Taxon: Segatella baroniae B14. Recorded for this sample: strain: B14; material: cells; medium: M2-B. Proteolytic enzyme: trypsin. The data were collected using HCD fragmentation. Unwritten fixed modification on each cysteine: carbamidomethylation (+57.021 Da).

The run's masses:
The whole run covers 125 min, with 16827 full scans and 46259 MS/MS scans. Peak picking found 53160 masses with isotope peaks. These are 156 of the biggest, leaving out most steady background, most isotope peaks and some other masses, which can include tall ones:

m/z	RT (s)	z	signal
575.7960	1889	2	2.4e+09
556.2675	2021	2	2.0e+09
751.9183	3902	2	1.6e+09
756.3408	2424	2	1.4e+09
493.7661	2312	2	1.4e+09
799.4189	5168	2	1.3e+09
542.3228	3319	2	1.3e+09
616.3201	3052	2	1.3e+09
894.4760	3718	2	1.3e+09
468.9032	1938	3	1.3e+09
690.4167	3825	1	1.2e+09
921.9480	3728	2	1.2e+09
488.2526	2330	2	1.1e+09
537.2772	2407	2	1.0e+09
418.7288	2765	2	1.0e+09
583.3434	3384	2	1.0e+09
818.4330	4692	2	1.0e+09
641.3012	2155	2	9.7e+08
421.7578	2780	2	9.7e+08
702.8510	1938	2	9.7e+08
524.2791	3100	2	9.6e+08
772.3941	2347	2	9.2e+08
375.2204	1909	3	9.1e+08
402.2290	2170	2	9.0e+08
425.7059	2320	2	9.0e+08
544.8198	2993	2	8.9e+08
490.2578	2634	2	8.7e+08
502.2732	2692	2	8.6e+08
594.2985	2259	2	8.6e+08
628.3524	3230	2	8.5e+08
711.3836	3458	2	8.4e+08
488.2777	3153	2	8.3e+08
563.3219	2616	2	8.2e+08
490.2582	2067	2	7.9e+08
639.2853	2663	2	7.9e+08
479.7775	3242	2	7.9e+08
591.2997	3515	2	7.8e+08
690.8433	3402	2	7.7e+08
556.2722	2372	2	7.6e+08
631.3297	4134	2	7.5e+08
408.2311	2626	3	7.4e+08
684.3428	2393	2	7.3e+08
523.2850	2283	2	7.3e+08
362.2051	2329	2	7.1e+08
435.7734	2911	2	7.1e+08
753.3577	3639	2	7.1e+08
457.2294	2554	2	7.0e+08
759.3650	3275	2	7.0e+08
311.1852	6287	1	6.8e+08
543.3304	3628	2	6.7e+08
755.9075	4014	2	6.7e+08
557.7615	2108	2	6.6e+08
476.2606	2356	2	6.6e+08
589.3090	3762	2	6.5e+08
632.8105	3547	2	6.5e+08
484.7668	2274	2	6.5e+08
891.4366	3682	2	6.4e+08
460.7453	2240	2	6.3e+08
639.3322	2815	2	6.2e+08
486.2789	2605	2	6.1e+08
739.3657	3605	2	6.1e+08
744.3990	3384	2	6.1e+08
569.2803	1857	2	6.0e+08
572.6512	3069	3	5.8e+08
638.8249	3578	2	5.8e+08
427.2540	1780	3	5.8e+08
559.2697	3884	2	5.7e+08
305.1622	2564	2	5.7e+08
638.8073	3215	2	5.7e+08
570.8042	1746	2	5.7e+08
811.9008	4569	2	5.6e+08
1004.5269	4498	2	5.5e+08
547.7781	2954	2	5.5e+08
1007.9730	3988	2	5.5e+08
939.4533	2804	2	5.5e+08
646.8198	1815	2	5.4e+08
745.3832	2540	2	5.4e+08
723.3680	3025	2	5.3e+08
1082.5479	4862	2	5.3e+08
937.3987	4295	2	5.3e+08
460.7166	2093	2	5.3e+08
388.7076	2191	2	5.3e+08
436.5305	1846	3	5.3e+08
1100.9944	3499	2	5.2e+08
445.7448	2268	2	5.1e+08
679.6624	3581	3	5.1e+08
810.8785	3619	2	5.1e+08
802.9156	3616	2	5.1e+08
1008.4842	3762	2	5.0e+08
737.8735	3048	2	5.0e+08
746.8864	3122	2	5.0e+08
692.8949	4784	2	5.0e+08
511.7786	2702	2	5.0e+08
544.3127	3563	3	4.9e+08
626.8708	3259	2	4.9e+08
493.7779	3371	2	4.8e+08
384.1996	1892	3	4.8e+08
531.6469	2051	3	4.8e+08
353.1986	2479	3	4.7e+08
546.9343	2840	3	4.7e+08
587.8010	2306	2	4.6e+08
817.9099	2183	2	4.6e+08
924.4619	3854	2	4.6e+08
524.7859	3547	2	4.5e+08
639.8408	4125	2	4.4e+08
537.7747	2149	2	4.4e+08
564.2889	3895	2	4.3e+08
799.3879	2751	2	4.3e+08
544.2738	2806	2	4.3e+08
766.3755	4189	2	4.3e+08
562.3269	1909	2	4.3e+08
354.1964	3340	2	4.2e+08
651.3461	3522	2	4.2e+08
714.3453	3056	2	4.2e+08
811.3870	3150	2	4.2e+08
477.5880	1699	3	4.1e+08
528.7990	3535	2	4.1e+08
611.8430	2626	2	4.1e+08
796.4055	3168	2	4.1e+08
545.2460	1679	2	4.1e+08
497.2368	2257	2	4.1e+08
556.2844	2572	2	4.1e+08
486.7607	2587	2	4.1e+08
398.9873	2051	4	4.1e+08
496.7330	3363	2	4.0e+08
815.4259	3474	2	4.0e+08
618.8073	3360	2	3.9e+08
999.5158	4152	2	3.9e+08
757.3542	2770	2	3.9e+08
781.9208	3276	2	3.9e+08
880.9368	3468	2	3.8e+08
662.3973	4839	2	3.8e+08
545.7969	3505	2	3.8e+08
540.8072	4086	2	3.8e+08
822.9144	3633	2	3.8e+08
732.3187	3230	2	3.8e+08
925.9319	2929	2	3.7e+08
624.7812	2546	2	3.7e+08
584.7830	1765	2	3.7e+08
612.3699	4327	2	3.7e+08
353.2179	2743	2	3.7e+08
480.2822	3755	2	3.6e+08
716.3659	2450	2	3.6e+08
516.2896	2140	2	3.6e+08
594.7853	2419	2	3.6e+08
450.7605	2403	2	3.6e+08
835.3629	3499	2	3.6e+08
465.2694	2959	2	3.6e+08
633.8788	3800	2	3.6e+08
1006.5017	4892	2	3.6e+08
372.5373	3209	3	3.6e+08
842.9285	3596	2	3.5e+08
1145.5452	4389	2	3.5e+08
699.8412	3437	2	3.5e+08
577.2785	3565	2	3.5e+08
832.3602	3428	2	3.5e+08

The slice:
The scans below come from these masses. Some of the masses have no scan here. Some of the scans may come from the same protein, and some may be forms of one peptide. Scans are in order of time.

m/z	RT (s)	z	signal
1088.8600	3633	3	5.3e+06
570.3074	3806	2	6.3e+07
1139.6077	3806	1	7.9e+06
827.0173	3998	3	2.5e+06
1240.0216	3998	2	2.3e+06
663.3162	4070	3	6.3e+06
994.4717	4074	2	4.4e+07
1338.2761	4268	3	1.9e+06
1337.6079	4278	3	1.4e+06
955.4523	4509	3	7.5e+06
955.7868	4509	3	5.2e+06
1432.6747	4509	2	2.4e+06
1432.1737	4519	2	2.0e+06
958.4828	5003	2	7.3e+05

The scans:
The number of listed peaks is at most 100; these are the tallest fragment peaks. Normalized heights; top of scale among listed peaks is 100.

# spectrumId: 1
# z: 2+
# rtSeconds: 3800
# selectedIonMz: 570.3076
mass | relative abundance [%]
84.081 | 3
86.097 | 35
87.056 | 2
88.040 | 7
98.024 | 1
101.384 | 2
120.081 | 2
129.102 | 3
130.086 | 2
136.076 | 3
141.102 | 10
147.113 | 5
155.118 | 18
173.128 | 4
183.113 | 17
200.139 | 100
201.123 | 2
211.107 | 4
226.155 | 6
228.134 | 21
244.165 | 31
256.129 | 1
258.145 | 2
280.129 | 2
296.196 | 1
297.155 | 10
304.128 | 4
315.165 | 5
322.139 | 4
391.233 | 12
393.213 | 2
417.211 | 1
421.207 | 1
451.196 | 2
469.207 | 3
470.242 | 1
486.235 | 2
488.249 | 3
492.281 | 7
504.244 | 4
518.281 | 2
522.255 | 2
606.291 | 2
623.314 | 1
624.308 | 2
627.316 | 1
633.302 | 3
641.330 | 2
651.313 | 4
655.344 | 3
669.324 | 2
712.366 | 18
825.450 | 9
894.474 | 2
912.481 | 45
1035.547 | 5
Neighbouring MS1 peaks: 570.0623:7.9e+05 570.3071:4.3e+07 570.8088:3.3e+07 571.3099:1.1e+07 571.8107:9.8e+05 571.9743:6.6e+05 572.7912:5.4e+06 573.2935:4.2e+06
Fragment assignments: 147.113 y1 | 244.165 y2 | 391.233 y3 | 492.281 y4 | 655.344 y5 | 712.366 y6 | 825.450 y7 | 912.481 y8 | 228.134 b2 | 315.165 b3 | 129.102 y1-H2O | 130.086 y1-NH3 | 226.155 y2-H2O | 894.474 y8-H2O | 211.107 b2-NH3 | 297.155 b3-H2O | 87.056 a1 | 200.139 a2 | 173.128 internal-IS-CO | 183.113 internal-IS-H2O | 201.123 internal-IS | 258.145 internal-SLG | 304.128 internal-GYT-H2O | 322.139 internal-GYT | 421.207 internal-SLGY | 469.207 internal-GYTF | 84.081 imm. K-NH3 | 86.097 imm. L/I | 120.081 imm. F | 136.076 imm. Y
Candidate: NISLGYTFPK (99%)

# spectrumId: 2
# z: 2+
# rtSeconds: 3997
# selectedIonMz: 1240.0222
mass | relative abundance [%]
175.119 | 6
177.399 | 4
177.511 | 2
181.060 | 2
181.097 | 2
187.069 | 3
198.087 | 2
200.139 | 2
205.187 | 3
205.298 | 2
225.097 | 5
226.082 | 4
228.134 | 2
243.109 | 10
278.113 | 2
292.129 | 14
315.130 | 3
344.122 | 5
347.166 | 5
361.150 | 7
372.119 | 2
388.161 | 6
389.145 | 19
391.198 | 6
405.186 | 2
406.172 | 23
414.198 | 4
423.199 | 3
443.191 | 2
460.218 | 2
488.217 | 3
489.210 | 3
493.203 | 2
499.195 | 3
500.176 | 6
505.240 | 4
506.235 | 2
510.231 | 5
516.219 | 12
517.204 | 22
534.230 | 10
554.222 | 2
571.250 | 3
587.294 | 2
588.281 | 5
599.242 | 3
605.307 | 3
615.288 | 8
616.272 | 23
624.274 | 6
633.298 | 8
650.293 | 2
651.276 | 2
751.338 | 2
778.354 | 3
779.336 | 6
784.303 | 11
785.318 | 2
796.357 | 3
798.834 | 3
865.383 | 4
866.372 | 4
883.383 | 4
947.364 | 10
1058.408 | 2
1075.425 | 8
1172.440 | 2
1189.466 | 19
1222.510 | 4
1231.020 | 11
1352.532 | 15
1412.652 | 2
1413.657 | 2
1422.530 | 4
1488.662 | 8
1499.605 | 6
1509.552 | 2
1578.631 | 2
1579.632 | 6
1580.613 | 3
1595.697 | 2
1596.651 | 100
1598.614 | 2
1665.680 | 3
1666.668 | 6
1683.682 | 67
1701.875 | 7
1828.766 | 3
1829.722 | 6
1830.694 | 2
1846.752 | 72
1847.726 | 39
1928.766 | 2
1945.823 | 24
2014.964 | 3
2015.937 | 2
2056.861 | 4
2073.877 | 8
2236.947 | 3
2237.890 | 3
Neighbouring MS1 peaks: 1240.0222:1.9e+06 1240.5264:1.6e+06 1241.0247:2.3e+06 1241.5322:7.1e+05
Fragment assignments: 175.119 y1 | 347.166 y3 | 510.231 y4 | 624.274 y5 | 784.303 y6 | 947.364 y7 | 1075.425 y8 | 1189.466 y9 | 1352.532 y10 | 1499.605 y11 | 1596.651 y12 | 798.834 y12++ | 1683.682 y13 | 1846.752 y14 | 1945.823 y15 | 2073.877 y16 | 2236.947 y17 | 243.109 b2 | 406.172 b3 | 534.230 b4 | 633.298 b5 | 796.357 b6 | 493.203 y4-NH3 | 1058.408 y8-NH3 | 1172.440 y9-NH3 | 1578.631 y12-H2O | 1579.632 y12-NH3 | 1665.680 y13-H2O | 1666.668 y13-NH3 | 1829.722 y14-NH3 | 2056.861 y16-NH3 | 225.097 b2-H2O | 226.082 b2-NH3 | 388.161 b3-H2O | 389.145 b3-NH3 | 516.219 b4-H2O | 517.204 b4-NH3 | 615.288 b5-H2O | 616.272 b5-NH3 | 778.354 b6-H2O | 779.336 b6-NH3 | 865.383 b7-H2O | 866.372 b7-NH3 | 506.235 a4 | 605.307 a5 | 1231.020 precursor-H2O++ | 200.139 internal-QV-CO | 228.134 internal-QV | 278.113 internal-NY | 292.129 internal-YQ | 391.198 internal-YQV | 505.240 internal-NYQV | 650.293 internal-PFYNQ
Candidate: QNYQVYSPFYNQYCNYGDR (99%)

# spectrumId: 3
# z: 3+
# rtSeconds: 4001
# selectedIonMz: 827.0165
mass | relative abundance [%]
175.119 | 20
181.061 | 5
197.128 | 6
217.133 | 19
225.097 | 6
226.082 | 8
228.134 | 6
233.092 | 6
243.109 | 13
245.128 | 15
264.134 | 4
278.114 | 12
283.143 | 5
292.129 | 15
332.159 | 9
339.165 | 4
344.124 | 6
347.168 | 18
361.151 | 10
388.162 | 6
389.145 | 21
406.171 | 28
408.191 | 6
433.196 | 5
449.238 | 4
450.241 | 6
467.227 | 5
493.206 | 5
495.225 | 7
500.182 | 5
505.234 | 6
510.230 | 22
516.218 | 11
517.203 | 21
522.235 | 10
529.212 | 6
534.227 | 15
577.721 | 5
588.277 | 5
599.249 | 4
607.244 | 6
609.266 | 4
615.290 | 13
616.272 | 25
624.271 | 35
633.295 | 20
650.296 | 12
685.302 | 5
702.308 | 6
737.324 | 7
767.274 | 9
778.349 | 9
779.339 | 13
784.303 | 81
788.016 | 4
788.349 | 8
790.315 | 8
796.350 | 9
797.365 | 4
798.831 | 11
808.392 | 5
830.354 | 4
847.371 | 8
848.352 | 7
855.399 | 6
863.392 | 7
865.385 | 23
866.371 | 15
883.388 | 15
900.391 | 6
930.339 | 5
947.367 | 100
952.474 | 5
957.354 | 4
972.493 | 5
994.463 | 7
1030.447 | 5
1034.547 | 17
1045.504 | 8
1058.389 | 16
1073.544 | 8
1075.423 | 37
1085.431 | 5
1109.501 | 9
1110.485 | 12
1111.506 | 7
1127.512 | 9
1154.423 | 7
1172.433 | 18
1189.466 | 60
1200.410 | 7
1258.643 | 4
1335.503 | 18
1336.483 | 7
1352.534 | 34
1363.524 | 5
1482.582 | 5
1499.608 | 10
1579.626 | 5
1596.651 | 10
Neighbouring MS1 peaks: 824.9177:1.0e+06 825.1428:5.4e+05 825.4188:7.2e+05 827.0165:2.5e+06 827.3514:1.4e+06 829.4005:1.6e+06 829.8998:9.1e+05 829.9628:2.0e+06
The same neutral mass as scan 2, in a different charge state and at about the same time. The peaks in common include scan 2's y6, y7, y8, y9, y10, y11, y12 and y12++.
Fragment assignments: 175.119 y1 | 347.168 y3 | 510.230 y4 | 624.271 y5 | 784.303 y6 | 947.367 y7 | 1075.423 y8 | 1189.466 y9 | 1352.534 y10 | 1499.608 y11 | 1596.651 y12 | 798.831 y12++ | 243.109 b2 | 406.171 b3 | 534.227 b4 | 633.295 b5 | 796.350 b6 | 883.388 b7 | 1127.512 b9 | 493.206 y4-NH3 | 607.244 y5-NH3 | 767.274 y6-NH3 | 930.339 y7-NH3 | 1058.389 y8-NH3 | 529.212 y8-H2O++ | 1172.433 y9-NH3 | 1335.503 y10-NH3 | 1482.582 y11-NH3 | 1579.626 y12-NH3 | 790.315 y12-NH3++ | 225.097 b2-H2O | 226.082 b2-NH3 | 388.162 b3-H2O | 389.145 b3-NH3 | 516.218 b4-H2O | 517.203 b4-NH3 | 615.290 b5-H2O | 616.272 b5-NH3 | 778.349 b6-H2O | 779.339 b6-NH3 | 865.385 b7-H2O | 866.371 b7-NH3 | 1109.501 b9-H2O | 1110.485 b9-NH3 | 855.399 a7 | 217.133 internal-PF-CO | 228.134 internal-QV | 245.128 internal-PF | 264.134 internal-YQ-CO | 278.114 internal-NY | 292.129 internal-YQ | 332.159 internal-SPF | 408.191 internal-PFY | 495.225 internal-YSPF | 522.235 internal-PFYN | 650.296 internal-PFYNQ
Candidate: QNYQVYSPFYNQYCNYGDR (99%)

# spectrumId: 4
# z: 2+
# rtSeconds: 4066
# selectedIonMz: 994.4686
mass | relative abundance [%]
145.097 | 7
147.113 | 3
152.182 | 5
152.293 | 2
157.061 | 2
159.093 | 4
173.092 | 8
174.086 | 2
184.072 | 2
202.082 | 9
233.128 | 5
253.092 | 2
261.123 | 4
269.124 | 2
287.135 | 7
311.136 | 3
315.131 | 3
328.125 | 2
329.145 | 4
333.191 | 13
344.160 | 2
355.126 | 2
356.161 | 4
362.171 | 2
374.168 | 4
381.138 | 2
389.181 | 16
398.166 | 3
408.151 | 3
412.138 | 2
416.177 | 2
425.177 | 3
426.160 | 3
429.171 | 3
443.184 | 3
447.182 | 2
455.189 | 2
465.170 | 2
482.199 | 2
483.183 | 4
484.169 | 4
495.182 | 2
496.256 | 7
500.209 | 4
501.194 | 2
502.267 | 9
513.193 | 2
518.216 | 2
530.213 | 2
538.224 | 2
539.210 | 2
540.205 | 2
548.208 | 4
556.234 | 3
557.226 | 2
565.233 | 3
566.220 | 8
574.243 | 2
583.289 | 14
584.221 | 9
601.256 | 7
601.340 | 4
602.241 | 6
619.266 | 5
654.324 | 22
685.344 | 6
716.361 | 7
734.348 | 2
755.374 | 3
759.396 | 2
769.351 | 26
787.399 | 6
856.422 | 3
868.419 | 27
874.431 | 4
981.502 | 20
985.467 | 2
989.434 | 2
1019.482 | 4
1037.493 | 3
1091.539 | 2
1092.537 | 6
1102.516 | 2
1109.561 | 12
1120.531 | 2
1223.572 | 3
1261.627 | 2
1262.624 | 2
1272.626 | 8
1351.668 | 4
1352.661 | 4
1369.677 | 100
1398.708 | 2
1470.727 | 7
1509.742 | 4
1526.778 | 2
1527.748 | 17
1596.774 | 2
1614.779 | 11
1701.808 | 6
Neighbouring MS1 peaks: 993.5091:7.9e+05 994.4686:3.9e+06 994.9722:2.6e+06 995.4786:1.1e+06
Fragment assignments: 147.113 y1 | 333.191 y2 | 496.256 y3 | 583.289 y4 | 654.324 y5 | 769.351 y6 | 868.419 y7 | 981.502 y8 | 1109.561 y9 | 1272.626 y10 | 1369.677 y11 | 685.344 y11++ | 1470.727 y12 | 1527.748 y13 | 1614.779 y14 | 1701.808 y15 | 173.092 b2 | 287.135 b3 | 374.168 b4 | 518.216 b6 | 619.266 b7 | 1120.531 b11 | 1092.537 y9-NH3 | 1351.668 y11-H2O | 1352.661 y11-NH3 | 1509.742 y13-H2O | 755.374 y13-H2O++ | 1596.774 y14-H2O | 269.124 b3-H2O | 443.184 b5-H2O | 500.209 b6-H2O | 501.194 b6-NH3 | 601.256 b7-H2O | 602.241 b7-NH3 | 989.434 b10-H2O | 1102.516 b11-H2O | 145.097 a2 | 985.467 precursor-H2O++ | 174.086 internal-NS-CO | 184.072 internal-NS-H2O | 202.082 internal-NS | 233.128 internal-PY-CO | 261.123 internal-PY | 344.160 internal-TPY-H2O | 362.171 internal-TPY | 389.181 internal-PYQ | 502.267 internal-PYQI | 716.361 internal-PYQIVD | 159.093 imm. W
Candidate: TANSSGTPYQIVDASYWK (99%)

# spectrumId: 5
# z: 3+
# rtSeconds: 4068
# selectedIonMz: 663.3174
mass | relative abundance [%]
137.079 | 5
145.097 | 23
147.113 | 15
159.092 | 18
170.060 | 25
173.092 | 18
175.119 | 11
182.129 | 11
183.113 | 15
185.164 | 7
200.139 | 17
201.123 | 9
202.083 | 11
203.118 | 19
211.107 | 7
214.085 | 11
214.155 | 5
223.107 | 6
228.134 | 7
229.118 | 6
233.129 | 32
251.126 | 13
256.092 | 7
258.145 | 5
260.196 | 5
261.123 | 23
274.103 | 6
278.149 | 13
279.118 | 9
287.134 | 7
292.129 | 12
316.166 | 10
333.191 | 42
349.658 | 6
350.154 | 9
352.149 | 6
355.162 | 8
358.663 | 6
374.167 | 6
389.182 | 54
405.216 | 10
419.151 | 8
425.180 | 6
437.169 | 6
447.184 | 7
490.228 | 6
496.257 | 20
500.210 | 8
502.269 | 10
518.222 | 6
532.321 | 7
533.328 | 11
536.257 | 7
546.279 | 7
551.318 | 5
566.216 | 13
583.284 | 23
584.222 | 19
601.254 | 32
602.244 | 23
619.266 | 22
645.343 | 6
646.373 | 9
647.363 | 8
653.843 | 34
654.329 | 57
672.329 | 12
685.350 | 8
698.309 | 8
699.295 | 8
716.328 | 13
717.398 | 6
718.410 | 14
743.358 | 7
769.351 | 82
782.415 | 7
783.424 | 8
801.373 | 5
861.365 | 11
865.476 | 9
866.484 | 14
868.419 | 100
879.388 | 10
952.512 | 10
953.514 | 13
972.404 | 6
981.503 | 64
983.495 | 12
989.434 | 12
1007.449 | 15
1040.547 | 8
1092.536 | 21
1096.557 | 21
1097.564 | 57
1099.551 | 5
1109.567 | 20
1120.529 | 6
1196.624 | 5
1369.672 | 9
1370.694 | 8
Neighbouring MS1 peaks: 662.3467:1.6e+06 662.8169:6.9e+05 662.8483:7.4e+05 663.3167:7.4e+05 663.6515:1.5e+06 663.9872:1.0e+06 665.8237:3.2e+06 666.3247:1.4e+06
The same neutral mass as scan 4, in a different charge state and at about the same time. The peaks in common include scan 4's y4, y5, y6, y7, y8, y9, y11 and y11++.
Fragment assignments: 147.113 y1 | 333.191 y2 | 496.257 y3 | 583.284 y4 | 654.329 y5 | 769.351 y6 | 868.419 y7 | 981.503 y8 | 1109.567 y9 | 1369.672 y11 | 685.350 y11++ | 173.092 b2 | 287.134 b3 | 374.167 b4 | 518.222 b6 | 619.266 b7 | 716.328 b8 | 879.388 b9 | 1007.449 b10 | 1120.529 b11 | 316.166 y2-NH3 | 1092.536 y9-NH3 | 546.279 y9-H2O++ | 500.210 b6-H2O | 601.254 b7-H2O | 602.244 b7-NH3 | 698.309 b8-H2O | 699.295 b8-NH3 | 861.365 b9-H2O | 989.434 b10-H2O | 145.097 a2 | 490.228 a6 | 202.083 internal-NS | 233.129 internal-PY-CO | 256.092 internal-DAS-H2O | 261.123 internal-PY | 274.103 internal-DAS | 292.129 internal-YQ | 389.182 internal-PYQ | 405.216 internal-YQI | 437.169 internal-DASY | 502.269 internal-PYQI | 159.092 imm. W
Candidate: TANSSGTPYQIVDASYWK (99%)

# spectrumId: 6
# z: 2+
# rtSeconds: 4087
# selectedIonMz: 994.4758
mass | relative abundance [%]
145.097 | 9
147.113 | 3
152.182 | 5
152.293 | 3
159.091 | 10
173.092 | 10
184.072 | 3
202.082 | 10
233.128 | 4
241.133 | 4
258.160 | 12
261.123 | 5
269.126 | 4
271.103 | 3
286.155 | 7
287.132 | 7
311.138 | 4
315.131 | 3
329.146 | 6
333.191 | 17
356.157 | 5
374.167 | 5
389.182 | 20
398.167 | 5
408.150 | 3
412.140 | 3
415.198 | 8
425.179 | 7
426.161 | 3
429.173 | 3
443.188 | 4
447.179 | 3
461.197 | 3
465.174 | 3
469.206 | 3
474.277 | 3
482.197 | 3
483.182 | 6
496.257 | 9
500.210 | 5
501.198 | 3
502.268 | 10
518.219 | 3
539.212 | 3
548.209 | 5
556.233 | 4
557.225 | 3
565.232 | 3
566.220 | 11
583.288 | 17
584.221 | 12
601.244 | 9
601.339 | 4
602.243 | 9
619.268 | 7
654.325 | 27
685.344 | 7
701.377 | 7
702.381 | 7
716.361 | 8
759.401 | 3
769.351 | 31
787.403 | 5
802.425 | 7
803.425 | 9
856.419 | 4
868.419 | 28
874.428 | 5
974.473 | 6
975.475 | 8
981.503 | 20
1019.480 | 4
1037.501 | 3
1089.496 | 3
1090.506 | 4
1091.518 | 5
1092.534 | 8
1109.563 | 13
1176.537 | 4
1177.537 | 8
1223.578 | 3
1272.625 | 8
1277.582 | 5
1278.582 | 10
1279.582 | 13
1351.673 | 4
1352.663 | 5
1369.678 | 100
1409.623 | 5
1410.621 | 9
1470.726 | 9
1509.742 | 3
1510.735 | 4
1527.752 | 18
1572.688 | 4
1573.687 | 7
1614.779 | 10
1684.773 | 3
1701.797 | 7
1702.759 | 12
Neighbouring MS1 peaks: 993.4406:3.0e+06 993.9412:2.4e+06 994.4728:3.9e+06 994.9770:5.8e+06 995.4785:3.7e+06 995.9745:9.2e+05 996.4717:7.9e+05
Same neutral mass as scan 5, at another charge and at about the same time. Recurring here: that scan's y4, y5, y6, y7, y8, y9, y11 and y11++.
Fragment assignments: 147.113 y1 | 333.191 y2 | 496.257 y3 | 583.288 y4 | 654.325 y5 | 769.351 y6 | 868.419 y7 | 981.503 y8 | 1109.563 y9 | 1272.625 y10 | 1369.678 y11 | 685.344 y11++ | 1470.726 y12 | 1527.752 y13 | 1614.779 y14 | 1701.797 y15 | 173.092 b2 | 287.132 b3 | 374.167 b4 | 461.197 b5 | 518.219 b6 | 619.268 b7 | 1092.534 y9-NH3 | 1351.673 y11-H2O | 1352.663 y11-NH3 | 1509.742 y13-H2O | 1684.773 y15-NH3 | 269.126 b3-H2O | 356.157 b4-H2O | 443.188 b5-H2O | 500.210 b6-H2O | 501.198 b6-NH3 | 602.243 b7-NH3 | 145.097 a2 | 184.072 internal-NS-H2O | 202.082 internal-NS | 233.128 internal-PY-CO | 261.123 internal-PY | 389.182 internal-PYQ | 502.268 internal-PYQI | 716.361 internal-PYQIVD | 159.091 imm. W | 1510.735 y13-H2O 13C
Candidate: TANSSGTPYQIVDASYWK (99%)
Likely also present: WVEYMTSDGDTPMANLR/2 at m/z 993.44, with 286.155 b2 | 415.198 b3 | 701.377 y6 | 802.425 y7 | 974.473 y9 | 1089.496 y10 | 1176.537 y11 | 1277.582 y12

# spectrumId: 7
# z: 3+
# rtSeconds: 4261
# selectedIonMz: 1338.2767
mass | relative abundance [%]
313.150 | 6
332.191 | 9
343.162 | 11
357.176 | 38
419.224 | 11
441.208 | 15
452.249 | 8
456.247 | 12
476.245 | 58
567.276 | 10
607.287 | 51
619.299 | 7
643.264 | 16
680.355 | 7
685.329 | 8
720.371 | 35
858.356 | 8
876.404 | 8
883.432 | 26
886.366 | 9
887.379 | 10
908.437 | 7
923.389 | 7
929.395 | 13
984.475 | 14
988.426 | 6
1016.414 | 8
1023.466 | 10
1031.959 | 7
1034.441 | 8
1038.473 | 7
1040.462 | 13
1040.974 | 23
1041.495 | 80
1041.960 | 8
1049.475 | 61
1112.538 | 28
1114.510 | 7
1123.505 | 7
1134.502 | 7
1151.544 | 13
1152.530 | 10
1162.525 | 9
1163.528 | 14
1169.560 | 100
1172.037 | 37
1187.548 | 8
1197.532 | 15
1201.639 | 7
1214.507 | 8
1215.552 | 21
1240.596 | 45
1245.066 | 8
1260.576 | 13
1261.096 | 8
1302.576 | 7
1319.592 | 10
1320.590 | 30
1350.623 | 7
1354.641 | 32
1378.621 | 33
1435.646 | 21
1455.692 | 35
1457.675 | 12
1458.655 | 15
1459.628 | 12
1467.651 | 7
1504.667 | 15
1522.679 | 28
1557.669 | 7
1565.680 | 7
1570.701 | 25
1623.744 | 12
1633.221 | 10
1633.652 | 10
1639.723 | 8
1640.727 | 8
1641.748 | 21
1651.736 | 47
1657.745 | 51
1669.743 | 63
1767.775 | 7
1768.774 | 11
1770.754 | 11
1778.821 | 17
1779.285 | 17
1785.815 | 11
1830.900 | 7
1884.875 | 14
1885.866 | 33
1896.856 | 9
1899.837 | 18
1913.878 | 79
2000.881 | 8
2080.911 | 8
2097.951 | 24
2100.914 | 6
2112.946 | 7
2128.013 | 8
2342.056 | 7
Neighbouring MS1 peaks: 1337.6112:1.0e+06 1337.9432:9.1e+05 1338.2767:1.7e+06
Fragment assignments: 332.191 y3 | 419.224 y4 | 476.245 y5 | 607.287 y6 | 720.371 y7 | 883.432 y8 | 984.475 y9 | 1041.495 y10 | 1112.538 y11 | 1169.560 y12 | 1240.596 y13 | 1354.641 y14 | 1455.692 y15 | 1570.701 y16 | 1657.745 y17 | 1785.815 y18 | 1899.837 y19 | 2000.881 y20 | 2097.951 y21 | 1049.475 y21++ | 2342.056 y23 | 1245.066 y24++ | 357.176 b3 | 456.247 b4 | 619.299 b5 | 876.404 b7 | 1215.552 b10 | 1378.621 b11 | 1435.646 b12 | 1522.679 b13 | 1669.743 b14 | 1913.878 b16 | 1151.544 y12-H2O | 1152.530 y12-NH3 | 1639.723 y17-H2O | 1640.727 y17-NH3 | 1767.775 y18-H2O | 1768.774 y18-NH3 | 2080.911 y21-NH3 | 1040.462 y21-H2O++ | 1040.974 y21-NH3++ | 1114.510 y22-NH3++ | 1162.525 y23-H2O++ | 1458.655 y28-NH3++ | 1623.744 y31-H2O++ | 1197.532 b10-H2O | 1504.667 b13-H2O | 1651.736 b14-H2O | 1896.856 b16-NH3 | 1320.590 b23-NH3++ | 1350.623 a11 | 1641.748 a14 | 1885.866 a16 | 313.150 internal-PTN | 343.162 internal-NEV | 441.208 internal-PTNQ | 643.264 internal-PTNQSD | 685.329 internal-PFPTNQ
Candidate: INEVYQETTHYGSFPFPTNQSDTNAGAGTYLMGSNAK as its M+2 isotope (98%)

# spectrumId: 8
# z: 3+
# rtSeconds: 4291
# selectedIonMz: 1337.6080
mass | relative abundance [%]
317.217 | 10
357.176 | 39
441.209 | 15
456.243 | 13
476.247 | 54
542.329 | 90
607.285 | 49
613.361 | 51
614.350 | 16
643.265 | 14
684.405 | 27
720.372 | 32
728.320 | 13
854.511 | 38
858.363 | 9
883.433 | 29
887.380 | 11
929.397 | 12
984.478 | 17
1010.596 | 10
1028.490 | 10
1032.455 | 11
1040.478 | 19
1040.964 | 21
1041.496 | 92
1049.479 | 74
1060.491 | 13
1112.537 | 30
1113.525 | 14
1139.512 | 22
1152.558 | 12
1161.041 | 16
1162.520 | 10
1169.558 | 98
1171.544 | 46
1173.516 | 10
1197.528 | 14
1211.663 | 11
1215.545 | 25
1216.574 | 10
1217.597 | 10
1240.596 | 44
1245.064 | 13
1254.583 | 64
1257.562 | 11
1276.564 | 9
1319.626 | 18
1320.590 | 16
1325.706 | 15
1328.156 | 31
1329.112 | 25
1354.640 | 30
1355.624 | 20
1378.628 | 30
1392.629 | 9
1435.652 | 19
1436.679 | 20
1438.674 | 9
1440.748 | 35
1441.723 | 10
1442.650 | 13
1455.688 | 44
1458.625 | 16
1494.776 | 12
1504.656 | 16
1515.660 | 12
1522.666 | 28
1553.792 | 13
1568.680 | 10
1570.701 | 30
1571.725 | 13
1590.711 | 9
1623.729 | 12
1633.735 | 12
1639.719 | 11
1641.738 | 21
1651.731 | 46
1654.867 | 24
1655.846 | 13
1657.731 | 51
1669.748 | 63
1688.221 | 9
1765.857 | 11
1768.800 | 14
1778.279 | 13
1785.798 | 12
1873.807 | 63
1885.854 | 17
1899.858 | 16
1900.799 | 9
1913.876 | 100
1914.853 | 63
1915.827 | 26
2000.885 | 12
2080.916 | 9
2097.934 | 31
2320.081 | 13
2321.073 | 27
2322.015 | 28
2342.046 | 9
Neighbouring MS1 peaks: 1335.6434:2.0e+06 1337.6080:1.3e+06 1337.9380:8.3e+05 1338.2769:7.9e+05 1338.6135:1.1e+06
Fragment assignments: 476.247 y5 | 607.285 y6 | 720.372 y7 | 883.433 y8 | 984.478 y9 | 1041.496 y10 | 1112.537 y11 | 1169.558 y12 | 1240.596 y13 | 1354.640 y14 | 1455.688 y15 | 1570.701 y16 | 1657.731 y17 | 1785.798 y18 | 1899.858 y19 | 2000.885 y20 | 2097.934 y21 | 1049.479 y21++ | 2342.046 y23 | 1171.544 y23++ | 1245.064 y24++ | 1778.279 y33++ | 357.176 b3 | 456.243 b4 | 1215.545 b10 | 1378.628 b11 | 1435.652 b12 | 1522.666 b13 | 1669.748 b14 | 1913.876 b16 | 1113.525 b19++ | 1329.112 b23++ | 1438.674 y15-NH3 | 1639.719 y17-H2O | 1768.800 y18-NH3 | 2080.916 y21-NH3 | 1040.478 y21-H2O++ | 1040.964 y21-NH3++ | 1162.520 y23-H2O++ | 1458.625 y28-NH3++ | 1623.729 y31-H2O++ | 1688.221 y32-NH3++ | 1060.491 b9-H2O | 1504.656 b13-H2O | 1651.731 b14-H2O | 1320.590 b23-NH3++ | 441.209 internal-PTNQ | 643.265 internal-PTNQSD
Candidate: INEVYQETTHYGSFPFPTNQSDTNAGAGTYLMGSNAK (99%)

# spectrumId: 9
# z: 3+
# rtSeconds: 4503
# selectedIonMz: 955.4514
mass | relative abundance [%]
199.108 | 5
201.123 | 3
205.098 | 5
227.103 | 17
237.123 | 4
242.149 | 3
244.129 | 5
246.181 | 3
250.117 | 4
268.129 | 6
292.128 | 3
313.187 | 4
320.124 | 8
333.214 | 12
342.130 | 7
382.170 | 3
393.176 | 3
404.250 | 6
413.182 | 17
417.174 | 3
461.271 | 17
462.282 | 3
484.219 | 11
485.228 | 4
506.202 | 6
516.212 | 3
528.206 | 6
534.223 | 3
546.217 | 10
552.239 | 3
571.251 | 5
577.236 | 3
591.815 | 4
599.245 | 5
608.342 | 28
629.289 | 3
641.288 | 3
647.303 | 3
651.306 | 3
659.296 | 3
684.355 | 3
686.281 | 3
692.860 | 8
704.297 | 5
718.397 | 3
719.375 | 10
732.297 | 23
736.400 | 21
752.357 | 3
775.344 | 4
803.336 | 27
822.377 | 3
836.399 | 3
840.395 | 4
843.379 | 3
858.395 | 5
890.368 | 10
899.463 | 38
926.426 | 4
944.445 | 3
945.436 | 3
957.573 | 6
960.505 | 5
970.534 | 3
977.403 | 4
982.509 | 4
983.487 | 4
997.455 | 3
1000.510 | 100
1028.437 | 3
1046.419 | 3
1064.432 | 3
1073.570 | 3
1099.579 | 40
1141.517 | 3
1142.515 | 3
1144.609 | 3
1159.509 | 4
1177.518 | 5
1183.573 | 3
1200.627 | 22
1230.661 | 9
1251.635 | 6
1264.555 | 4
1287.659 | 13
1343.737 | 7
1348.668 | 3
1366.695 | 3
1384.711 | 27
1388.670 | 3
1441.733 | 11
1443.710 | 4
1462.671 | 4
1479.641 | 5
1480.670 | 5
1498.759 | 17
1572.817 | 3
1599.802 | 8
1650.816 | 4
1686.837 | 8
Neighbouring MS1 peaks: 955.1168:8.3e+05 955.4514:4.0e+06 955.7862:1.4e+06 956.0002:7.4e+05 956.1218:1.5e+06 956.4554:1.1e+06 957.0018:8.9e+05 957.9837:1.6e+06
Fragment assignments: 246.181 y2 | 333.214 y3 | 404.250 y4 | 461.271 y5 | 608.342 y6 | 736.400 y7 | 899.463 y8 | 1000.510 y9 | 1099.579 y10 | 1200.627 y11 | 1287.659 y12 | 1384.711 y13 | 692.860 y13++ | 1441.733 y14 | 1498.759 y15 | 1599.802 y16 | 1686.837 y17 | 205.098 b2 | 320.124 b3 | 417.174 b4 | 546.217 b5 | 732.297 b6 | 803.336 b7 | 890.368 b8 | 977.403 b9 | 1064.432 b10 | 1177.518 b11 | 1264.555 b12 | 1479.641 b15 | 719.375 y7-NH3 | 982.509 y9-H2O | 983.487 y9-NH3 | 591.815 y11-H2O++ | 1366.695 y13-H2O | 528.206 b5-H2O | 1046.419 b10-H2O | 1159.509 b11-H2O | 292.128 a3 | 775.344 a7 | 199.108 internal-PE-CO | 201.123 internal-SL | 227.103 internal-PE | 342.130 internal-DPE | 393.176 internal-TYQ | 413.182 internal-PEW | 484.219 internal-PEWA | 571.251 internal-PEWAS
Candidate: GFDPEWASSSLSTGGPSTVTYQFGASVK as its M+1 isotope (99%)

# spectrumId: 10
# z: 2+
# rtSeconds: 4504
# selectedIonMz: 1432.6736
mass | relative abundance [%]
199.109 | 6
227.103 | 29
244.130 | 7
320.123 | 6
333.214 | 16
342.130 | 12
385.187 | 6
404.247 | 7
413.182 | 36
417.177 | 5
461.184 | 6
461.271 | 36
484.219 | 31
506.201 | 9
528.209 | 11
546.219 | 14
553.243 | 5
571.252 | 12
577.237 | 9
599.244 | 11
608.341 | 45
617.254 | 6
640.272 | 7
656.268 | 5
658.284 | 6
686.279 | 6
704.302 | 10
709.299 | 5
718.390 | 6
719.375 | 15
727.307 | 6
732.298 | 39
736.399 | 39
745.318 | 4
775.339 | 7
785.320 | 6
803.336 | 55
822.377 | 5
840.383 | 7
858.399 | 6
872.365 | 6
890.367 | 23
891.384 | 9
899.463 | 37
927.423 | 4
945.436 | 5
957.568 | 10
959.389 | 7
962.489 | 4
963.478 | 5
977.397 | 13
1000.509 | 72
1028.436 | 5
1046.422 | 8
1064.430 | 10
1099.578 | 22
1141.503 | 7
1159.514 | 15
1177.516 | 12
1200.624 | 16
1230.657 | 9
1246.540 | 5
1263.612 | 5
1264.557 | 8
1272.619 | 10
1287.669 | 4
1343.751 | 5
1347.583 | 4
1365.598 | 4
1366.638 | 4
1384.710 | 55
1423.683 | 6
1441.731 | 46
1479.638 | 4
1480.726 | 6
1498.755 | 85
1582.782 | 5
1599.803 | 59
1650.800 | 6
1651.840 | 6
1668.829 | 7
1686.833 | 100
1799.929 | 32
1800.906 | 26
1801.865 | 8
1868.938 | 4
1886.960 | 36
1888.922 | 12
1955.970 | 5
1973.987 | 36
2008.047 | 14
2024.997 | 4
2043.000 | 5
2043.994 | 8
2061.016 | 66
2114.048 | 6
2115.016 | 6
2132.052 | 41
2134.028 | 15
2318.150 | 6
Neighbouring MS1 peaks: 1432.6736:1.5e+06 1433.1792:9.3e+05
Fragment assignments: 333.214 y3 | 404.247 y4 | 461.271 y5 | 608.341 y6 | 736.399 y7 | 899.463 y8 | 1000.509 y9 | 1099.578 y10 | 1200.624 y11 | 1287.669 y12 | 1384.710 y13 | 1441.731 y14 | 1498.755 y15 | 1599.803 y16 | 1686.833 y17 | 1799.929 y18 | 1886.960 y19 | 1973.987 y20 | 2061.016 y21 | 2132.052 y22 | 2318.150 y23 | 1272.619 y25++ | 320.123 b3 | 417.177 b4 | 546.219 b5 | 732.298 b6 | 803.336 b7 | 890.367 b8 | 977.397 b9 | 1064.430 b10 | 1177.516 b11 | 1264.557 b12 | 1365.598 b13 | 1479.638 b15 | 718.390 y7-H2O | 719.375 y7-NH3 | 1582.782 y16-NH3 | 1668.829 y17-H2O | 1868.938 y19-H2O | 1955.970 y20-H2O | 2043.000 y21-H2O | 2043.994 y21-NH3 | 2114.048 y22-H2O | 2115.016 y22-NH3 | 1263.612 y25-H2O++ | 528.209 b5-H2O | 785.320 b7-H2O | 872.365 b8-H2O | 959.389 b9-H2O | 1046.422 b10-H2O | 1159.514 b11-H2O | 1246.540 b12-H2O | 1347.583 b13-H2O | 704.302 a6 | 775.339 a7 | 199.109 internal-PE-CO | 227.103 internal-PE | 342.130 internal-DPE | 413.182 internal-PEW | 484.219 internal-PEWA | 571.252 internal-PEWAS | 658.284 internal-PEWASS
Candidate: GFDPEWASSSLSTGGPSTVTYQFGASVK as its M+1 isotope (99%)

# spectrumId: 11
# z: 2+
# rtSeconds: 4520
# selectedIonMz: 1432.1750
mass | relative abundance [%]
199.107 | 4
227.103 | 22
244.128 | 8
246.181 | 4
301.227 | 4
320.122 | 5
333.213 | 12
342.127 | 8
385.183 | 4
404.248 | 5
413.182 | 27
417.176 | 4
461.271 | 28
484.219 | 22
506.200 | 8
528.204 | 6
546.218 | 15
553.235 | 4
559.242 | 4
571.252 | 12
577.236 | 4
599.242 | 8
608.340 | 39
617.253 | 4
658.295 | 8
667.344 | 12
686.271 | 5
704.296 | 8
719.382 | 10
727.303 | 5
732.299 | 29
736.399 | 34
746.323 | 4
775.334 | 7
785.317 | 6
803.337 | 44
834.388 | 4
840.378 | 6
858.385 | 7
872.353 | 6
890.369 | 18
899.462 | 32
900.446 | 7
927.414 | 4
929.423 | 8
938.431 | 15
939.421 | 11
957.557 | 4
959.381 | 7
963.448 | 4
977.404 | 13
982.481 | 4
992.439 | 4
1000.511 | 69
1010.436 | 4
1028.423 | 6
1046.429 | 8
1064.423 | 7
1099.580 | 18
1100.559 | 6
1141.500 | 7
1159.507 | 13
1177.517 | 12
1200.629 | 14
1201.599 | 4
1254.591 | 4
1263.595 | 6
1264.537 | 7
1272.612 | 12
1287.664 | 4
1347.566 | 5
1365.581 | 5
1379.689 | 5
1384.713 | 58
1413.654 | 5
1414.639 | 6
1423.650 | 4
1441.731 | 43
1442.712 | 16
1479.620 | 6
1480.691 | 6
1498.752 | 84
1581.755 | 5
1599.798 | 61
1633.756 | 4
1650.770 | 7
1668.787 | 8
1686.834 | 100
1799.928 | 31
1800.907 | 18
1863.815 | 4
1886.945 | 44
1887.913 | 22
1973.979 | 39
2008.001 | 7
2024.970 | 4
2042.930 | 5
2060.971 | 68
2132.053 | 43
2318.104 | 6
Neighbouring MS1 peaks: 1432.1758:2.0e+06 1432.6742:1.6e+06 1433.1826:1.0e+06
Fragment assignments: 246.181 y2 | 333.213 y3 | 404.248 y4 | 461.271 y5 | 608.340 y6 | 736.399 y7 | 899.462 y8 | 1000.511 y9 | 1099.580 y10 | 1200.629 y11 | 1287.664 y12 | 1384.713 y13 | 1441.731 y14 | 1498.752 y15 | 1599.798 y16 | 1686.834 y17 | 1799.928 y18 | 1886.945 y19 | 1973.979 y20 | 2132.053 y22 | 2318.104 y23 | 1272.612 y25++ | 320.122 b3 | 417.176 b4 | 546.218 b5 | 732.299 b6 | 803.337 b7 | 890.369 b8 | 977.404 b9 | 1064.423 b10 | 1177.517 b11 | 1264.537 b12 | 1365.581 b13 | 1479.620 b15 | 1863.815 b19 | 719.382 y7-NH3 | 1263.595 y25-H2O++ | 528.204 b5-H2O | 785.317 b7-H2O | 872.353 b8-H2O | 959.381 b9-H2O | 1046.429 b10-H2O | 1159.507 b11-H2O | 1347.566 b13-H2O | 1423.650 precursor-NH3++ | 199.107 internal-PE-CO | 227.103 internal-PE | 342.127 internal-DPE | 413.182 internal-PEW | 484.219 internal-PEWA | 571.252 internal-PEWAS
Candidate: GFDPEWASSSLSTGGPSTVTYQFGASVK (99%)

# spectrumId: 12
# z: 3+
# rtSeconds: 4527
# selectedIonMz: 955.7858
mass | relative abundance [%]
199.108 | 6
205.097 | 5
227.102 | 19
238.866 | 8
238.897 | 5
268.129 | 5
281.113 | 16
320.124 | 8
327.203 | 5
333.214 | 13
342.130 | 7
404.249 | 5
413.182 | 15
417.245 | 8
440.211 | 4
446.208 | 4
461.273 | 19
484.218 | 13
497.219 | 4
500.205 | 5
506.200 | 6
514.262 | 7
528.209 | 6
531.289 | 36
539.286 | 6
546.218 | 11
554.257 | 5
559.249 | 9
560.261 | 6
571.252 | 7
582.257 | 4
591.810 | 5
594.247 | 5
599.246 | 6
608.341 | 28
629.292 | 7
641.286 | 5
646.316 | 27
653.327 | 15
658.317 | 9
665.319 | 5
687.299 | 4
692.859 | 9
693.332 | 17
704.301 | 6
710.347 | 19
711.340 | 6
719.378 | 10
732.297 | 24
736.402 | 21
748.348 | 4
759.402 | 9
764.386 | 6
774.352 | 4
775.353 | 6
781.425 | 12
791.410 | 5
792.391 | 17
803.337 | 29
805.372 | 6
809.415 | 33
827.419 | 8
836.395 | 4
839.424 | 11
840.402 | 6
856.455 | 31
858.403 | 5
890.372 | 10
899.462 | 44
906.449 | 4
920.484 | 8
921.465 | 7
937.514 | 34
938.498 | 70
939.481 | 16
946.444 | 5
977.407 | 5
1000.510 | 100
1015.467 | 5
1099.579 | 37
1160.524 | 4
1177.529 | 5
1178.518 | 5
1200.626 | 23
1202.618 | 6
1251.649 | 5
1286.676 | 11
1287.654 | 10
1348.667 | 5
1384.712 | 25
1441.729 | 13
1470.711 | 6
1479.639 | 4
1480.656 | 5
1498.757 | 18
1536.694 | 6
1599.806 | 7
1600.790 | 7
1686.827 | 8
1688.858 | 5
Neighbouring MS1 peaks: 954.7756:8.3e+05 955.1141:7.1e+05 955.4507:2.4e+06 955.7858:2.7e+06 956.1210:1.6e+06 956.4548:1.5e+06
Fragment assignments: 333.214 y3 | 404.249 y4 | 461.273 y5 | 608.341 y6 | 736.402 y7 | 899.462 y8 | 1000.510 y9 | 1099.579 y10 | 1200.626 y11 | 1287.654 y12 | 1384.712 y13 | 692.859 y13++ | 1441.729 y14 | 1498.757 y15 | 1599.806 y16 | 1686.827 y17 | 205.097 b2 | 320.124 b3 | 546.218 b5 | 732.297 b6 | 803.337 b7 | 890.372 b8 | 977.407 b9 | 1479.639 b15 | 719.378 y7-NH3 | 591.810 y11-H2O++ | 528.209 b5-H2O | 704.301 a6 | 199.108 internal-PE-CO | 227.102 internal-PE | 342.130 internal-DPE | 413.182 internal-PEW | 484.218 internal-PEWA | 571.252 internal-PEWAS
Candidate: GFDPEWASSSLSTGGPSTVTYQFGASVK as its M+2 isotope (99%)

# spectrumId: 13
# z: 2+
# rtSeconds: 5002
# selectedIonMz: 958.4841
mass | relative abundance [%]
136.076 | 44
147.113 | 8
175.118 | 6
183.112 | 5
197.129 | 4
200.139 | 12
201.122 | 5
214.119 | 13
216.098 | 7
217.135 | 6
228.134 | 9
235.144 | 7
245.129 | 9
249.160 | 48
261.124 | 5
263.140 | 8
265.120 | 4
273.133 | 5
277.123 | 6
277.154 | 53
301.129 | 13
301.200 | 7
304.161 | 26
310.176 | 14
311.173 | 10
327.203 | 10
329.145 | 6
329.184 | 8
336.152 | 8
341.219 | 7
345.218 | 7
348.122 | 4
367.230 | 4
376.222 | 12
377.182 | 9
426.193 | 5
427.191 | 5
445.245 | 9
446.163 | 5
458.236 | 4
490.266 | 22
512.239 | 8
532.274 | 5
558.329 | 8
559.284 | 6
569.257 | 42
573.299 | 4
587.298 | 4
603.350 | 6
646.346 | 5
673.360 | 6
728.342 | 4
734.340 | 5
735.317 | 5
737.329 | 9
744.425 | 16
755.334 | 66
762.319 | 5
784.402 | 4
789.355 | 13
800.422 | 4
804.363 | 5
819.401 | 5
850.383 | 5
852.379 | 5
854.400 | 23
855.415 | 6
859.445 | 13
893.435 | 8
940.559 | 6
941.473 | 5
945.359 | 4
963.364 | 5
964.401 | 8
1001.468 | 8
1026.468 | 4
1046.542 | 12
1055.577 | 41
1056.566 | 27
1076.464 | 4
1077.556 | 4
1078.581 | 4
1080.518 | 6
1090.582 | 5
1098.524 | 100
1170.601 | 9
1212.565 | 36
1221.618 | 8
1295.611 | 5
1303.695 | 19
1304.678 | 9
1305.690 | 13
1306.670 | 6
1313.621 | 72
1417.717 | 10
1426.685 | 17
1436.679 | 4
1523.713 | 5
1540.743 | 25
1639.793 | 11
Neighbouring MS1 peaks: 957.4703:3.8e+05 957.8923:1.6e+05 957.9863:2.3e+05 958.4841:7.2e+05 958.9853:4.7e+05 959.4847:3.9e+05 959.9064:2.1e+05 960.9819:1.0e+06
Fragment assignments: 147.113 y1 | 310.176 y2 | 512.239 y4 | 569.257 y5 | 755.334 y6 | 854.400 y7 | 1001.468 y8 | 1098.524 y9 | 1212.565 y10 | 1313.621 y11 | 1540.743 y13 | 277.154 b2 | 376.222 b3 | 490.266 b4 | 603.350 b5 | 737.329 y6-H2O | 1080.518 y9-H2O | 1295.611 y11-H2O | 1523.713 y13-NH3 | 893.435 y15-NH3++ | 800.422 b7-H2O | 249.160 a2 | 200.139 internal-NI-CO | 214.119 internal-VN | 216.098 internal-TN | 217.135 internal-PF-CO | 228.134 internal-NI | 235.144 internal-YV-CO | 245.129 internal-PF | 263.140 internal-YV | 311.173 internal-NIT-H2O | 327.203 internal-VNI | 329.184 internal-NIT | 377.182 internal-YVN | 446.163 internal-WGSD | 458.236 internal-NPFV | 587.298 internal-PFVWG | 136.076 imm. Y
Candidate: LYVNITNPFVWGSDYK (99%)

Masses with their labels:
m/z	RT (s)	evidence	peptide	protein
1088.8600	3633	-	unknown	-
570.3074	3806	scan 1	NISLGYTFPK	Outer membrane protein (D8DT53)
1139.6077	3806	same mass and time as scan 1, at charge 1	NISLGYTFPK	Outer membrane protein (D8DT53)
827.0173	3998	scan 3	QNYQVYSPFYNQYCNYGDR	Outer membrane protein (D8DT53)
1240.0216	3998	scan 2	QNYQVYSPFYNQYCNYGDR	Outer membrane protein (D8DT53)
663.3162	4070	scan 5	TANSSGTPYQIVDASYWK	Outer membrane protein (D8DT53)
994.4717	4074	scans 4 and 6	TANSSGTPYQIVDASYWK	Outer membrane protein (D8DT53)
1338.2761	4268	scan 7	INEVYQETTHYGSFPFPTNQSDTNAGAGTYLMGSNAK as its M+2 isotope	Outer membrane protein (D8DT53)
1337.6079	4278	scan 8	INEVYQETTHYGSFPFPTNQSDTNAGAGTYLMGSNAK	Outer membrane protein (D8DT53)
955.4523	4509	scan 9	GFDPEWASSSLSTGGPSTVTYQFGASVK as its M+1 isotope	Outer membrane protein (D8DT53)
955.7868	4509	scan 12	GFDPEWASSSLSTGGPSTVTYQFGASVK as its M+2 isotope	Outer membrane protein (D8DT53)
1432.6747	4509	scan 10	GFDPEWASSSLSTGGPSTVTYQFGASVK as its M+1 isotope	Outer membrane protein (D8DT53)
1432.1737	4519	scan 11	GFDPEWASSSLSTGGPSTVTYQFGASVK	Outer membrane protein (D8DT53)
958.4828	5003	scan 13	LYVNITNPFVWGSDYK	Outer membrane protein (D8DT53)

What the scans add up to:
- Scans 1, 2, 3, 4, 5, 6, 7, 8, 9, 10, 11, 12 and 13: 6 peptides of Outer membrane protein (PBR_0732, D8DT53, Segatella baroniae). These scans cover residues 926-944, 972-1008, 1019-1036, 1039-1048 and 1062-1105 of its 1106 residues.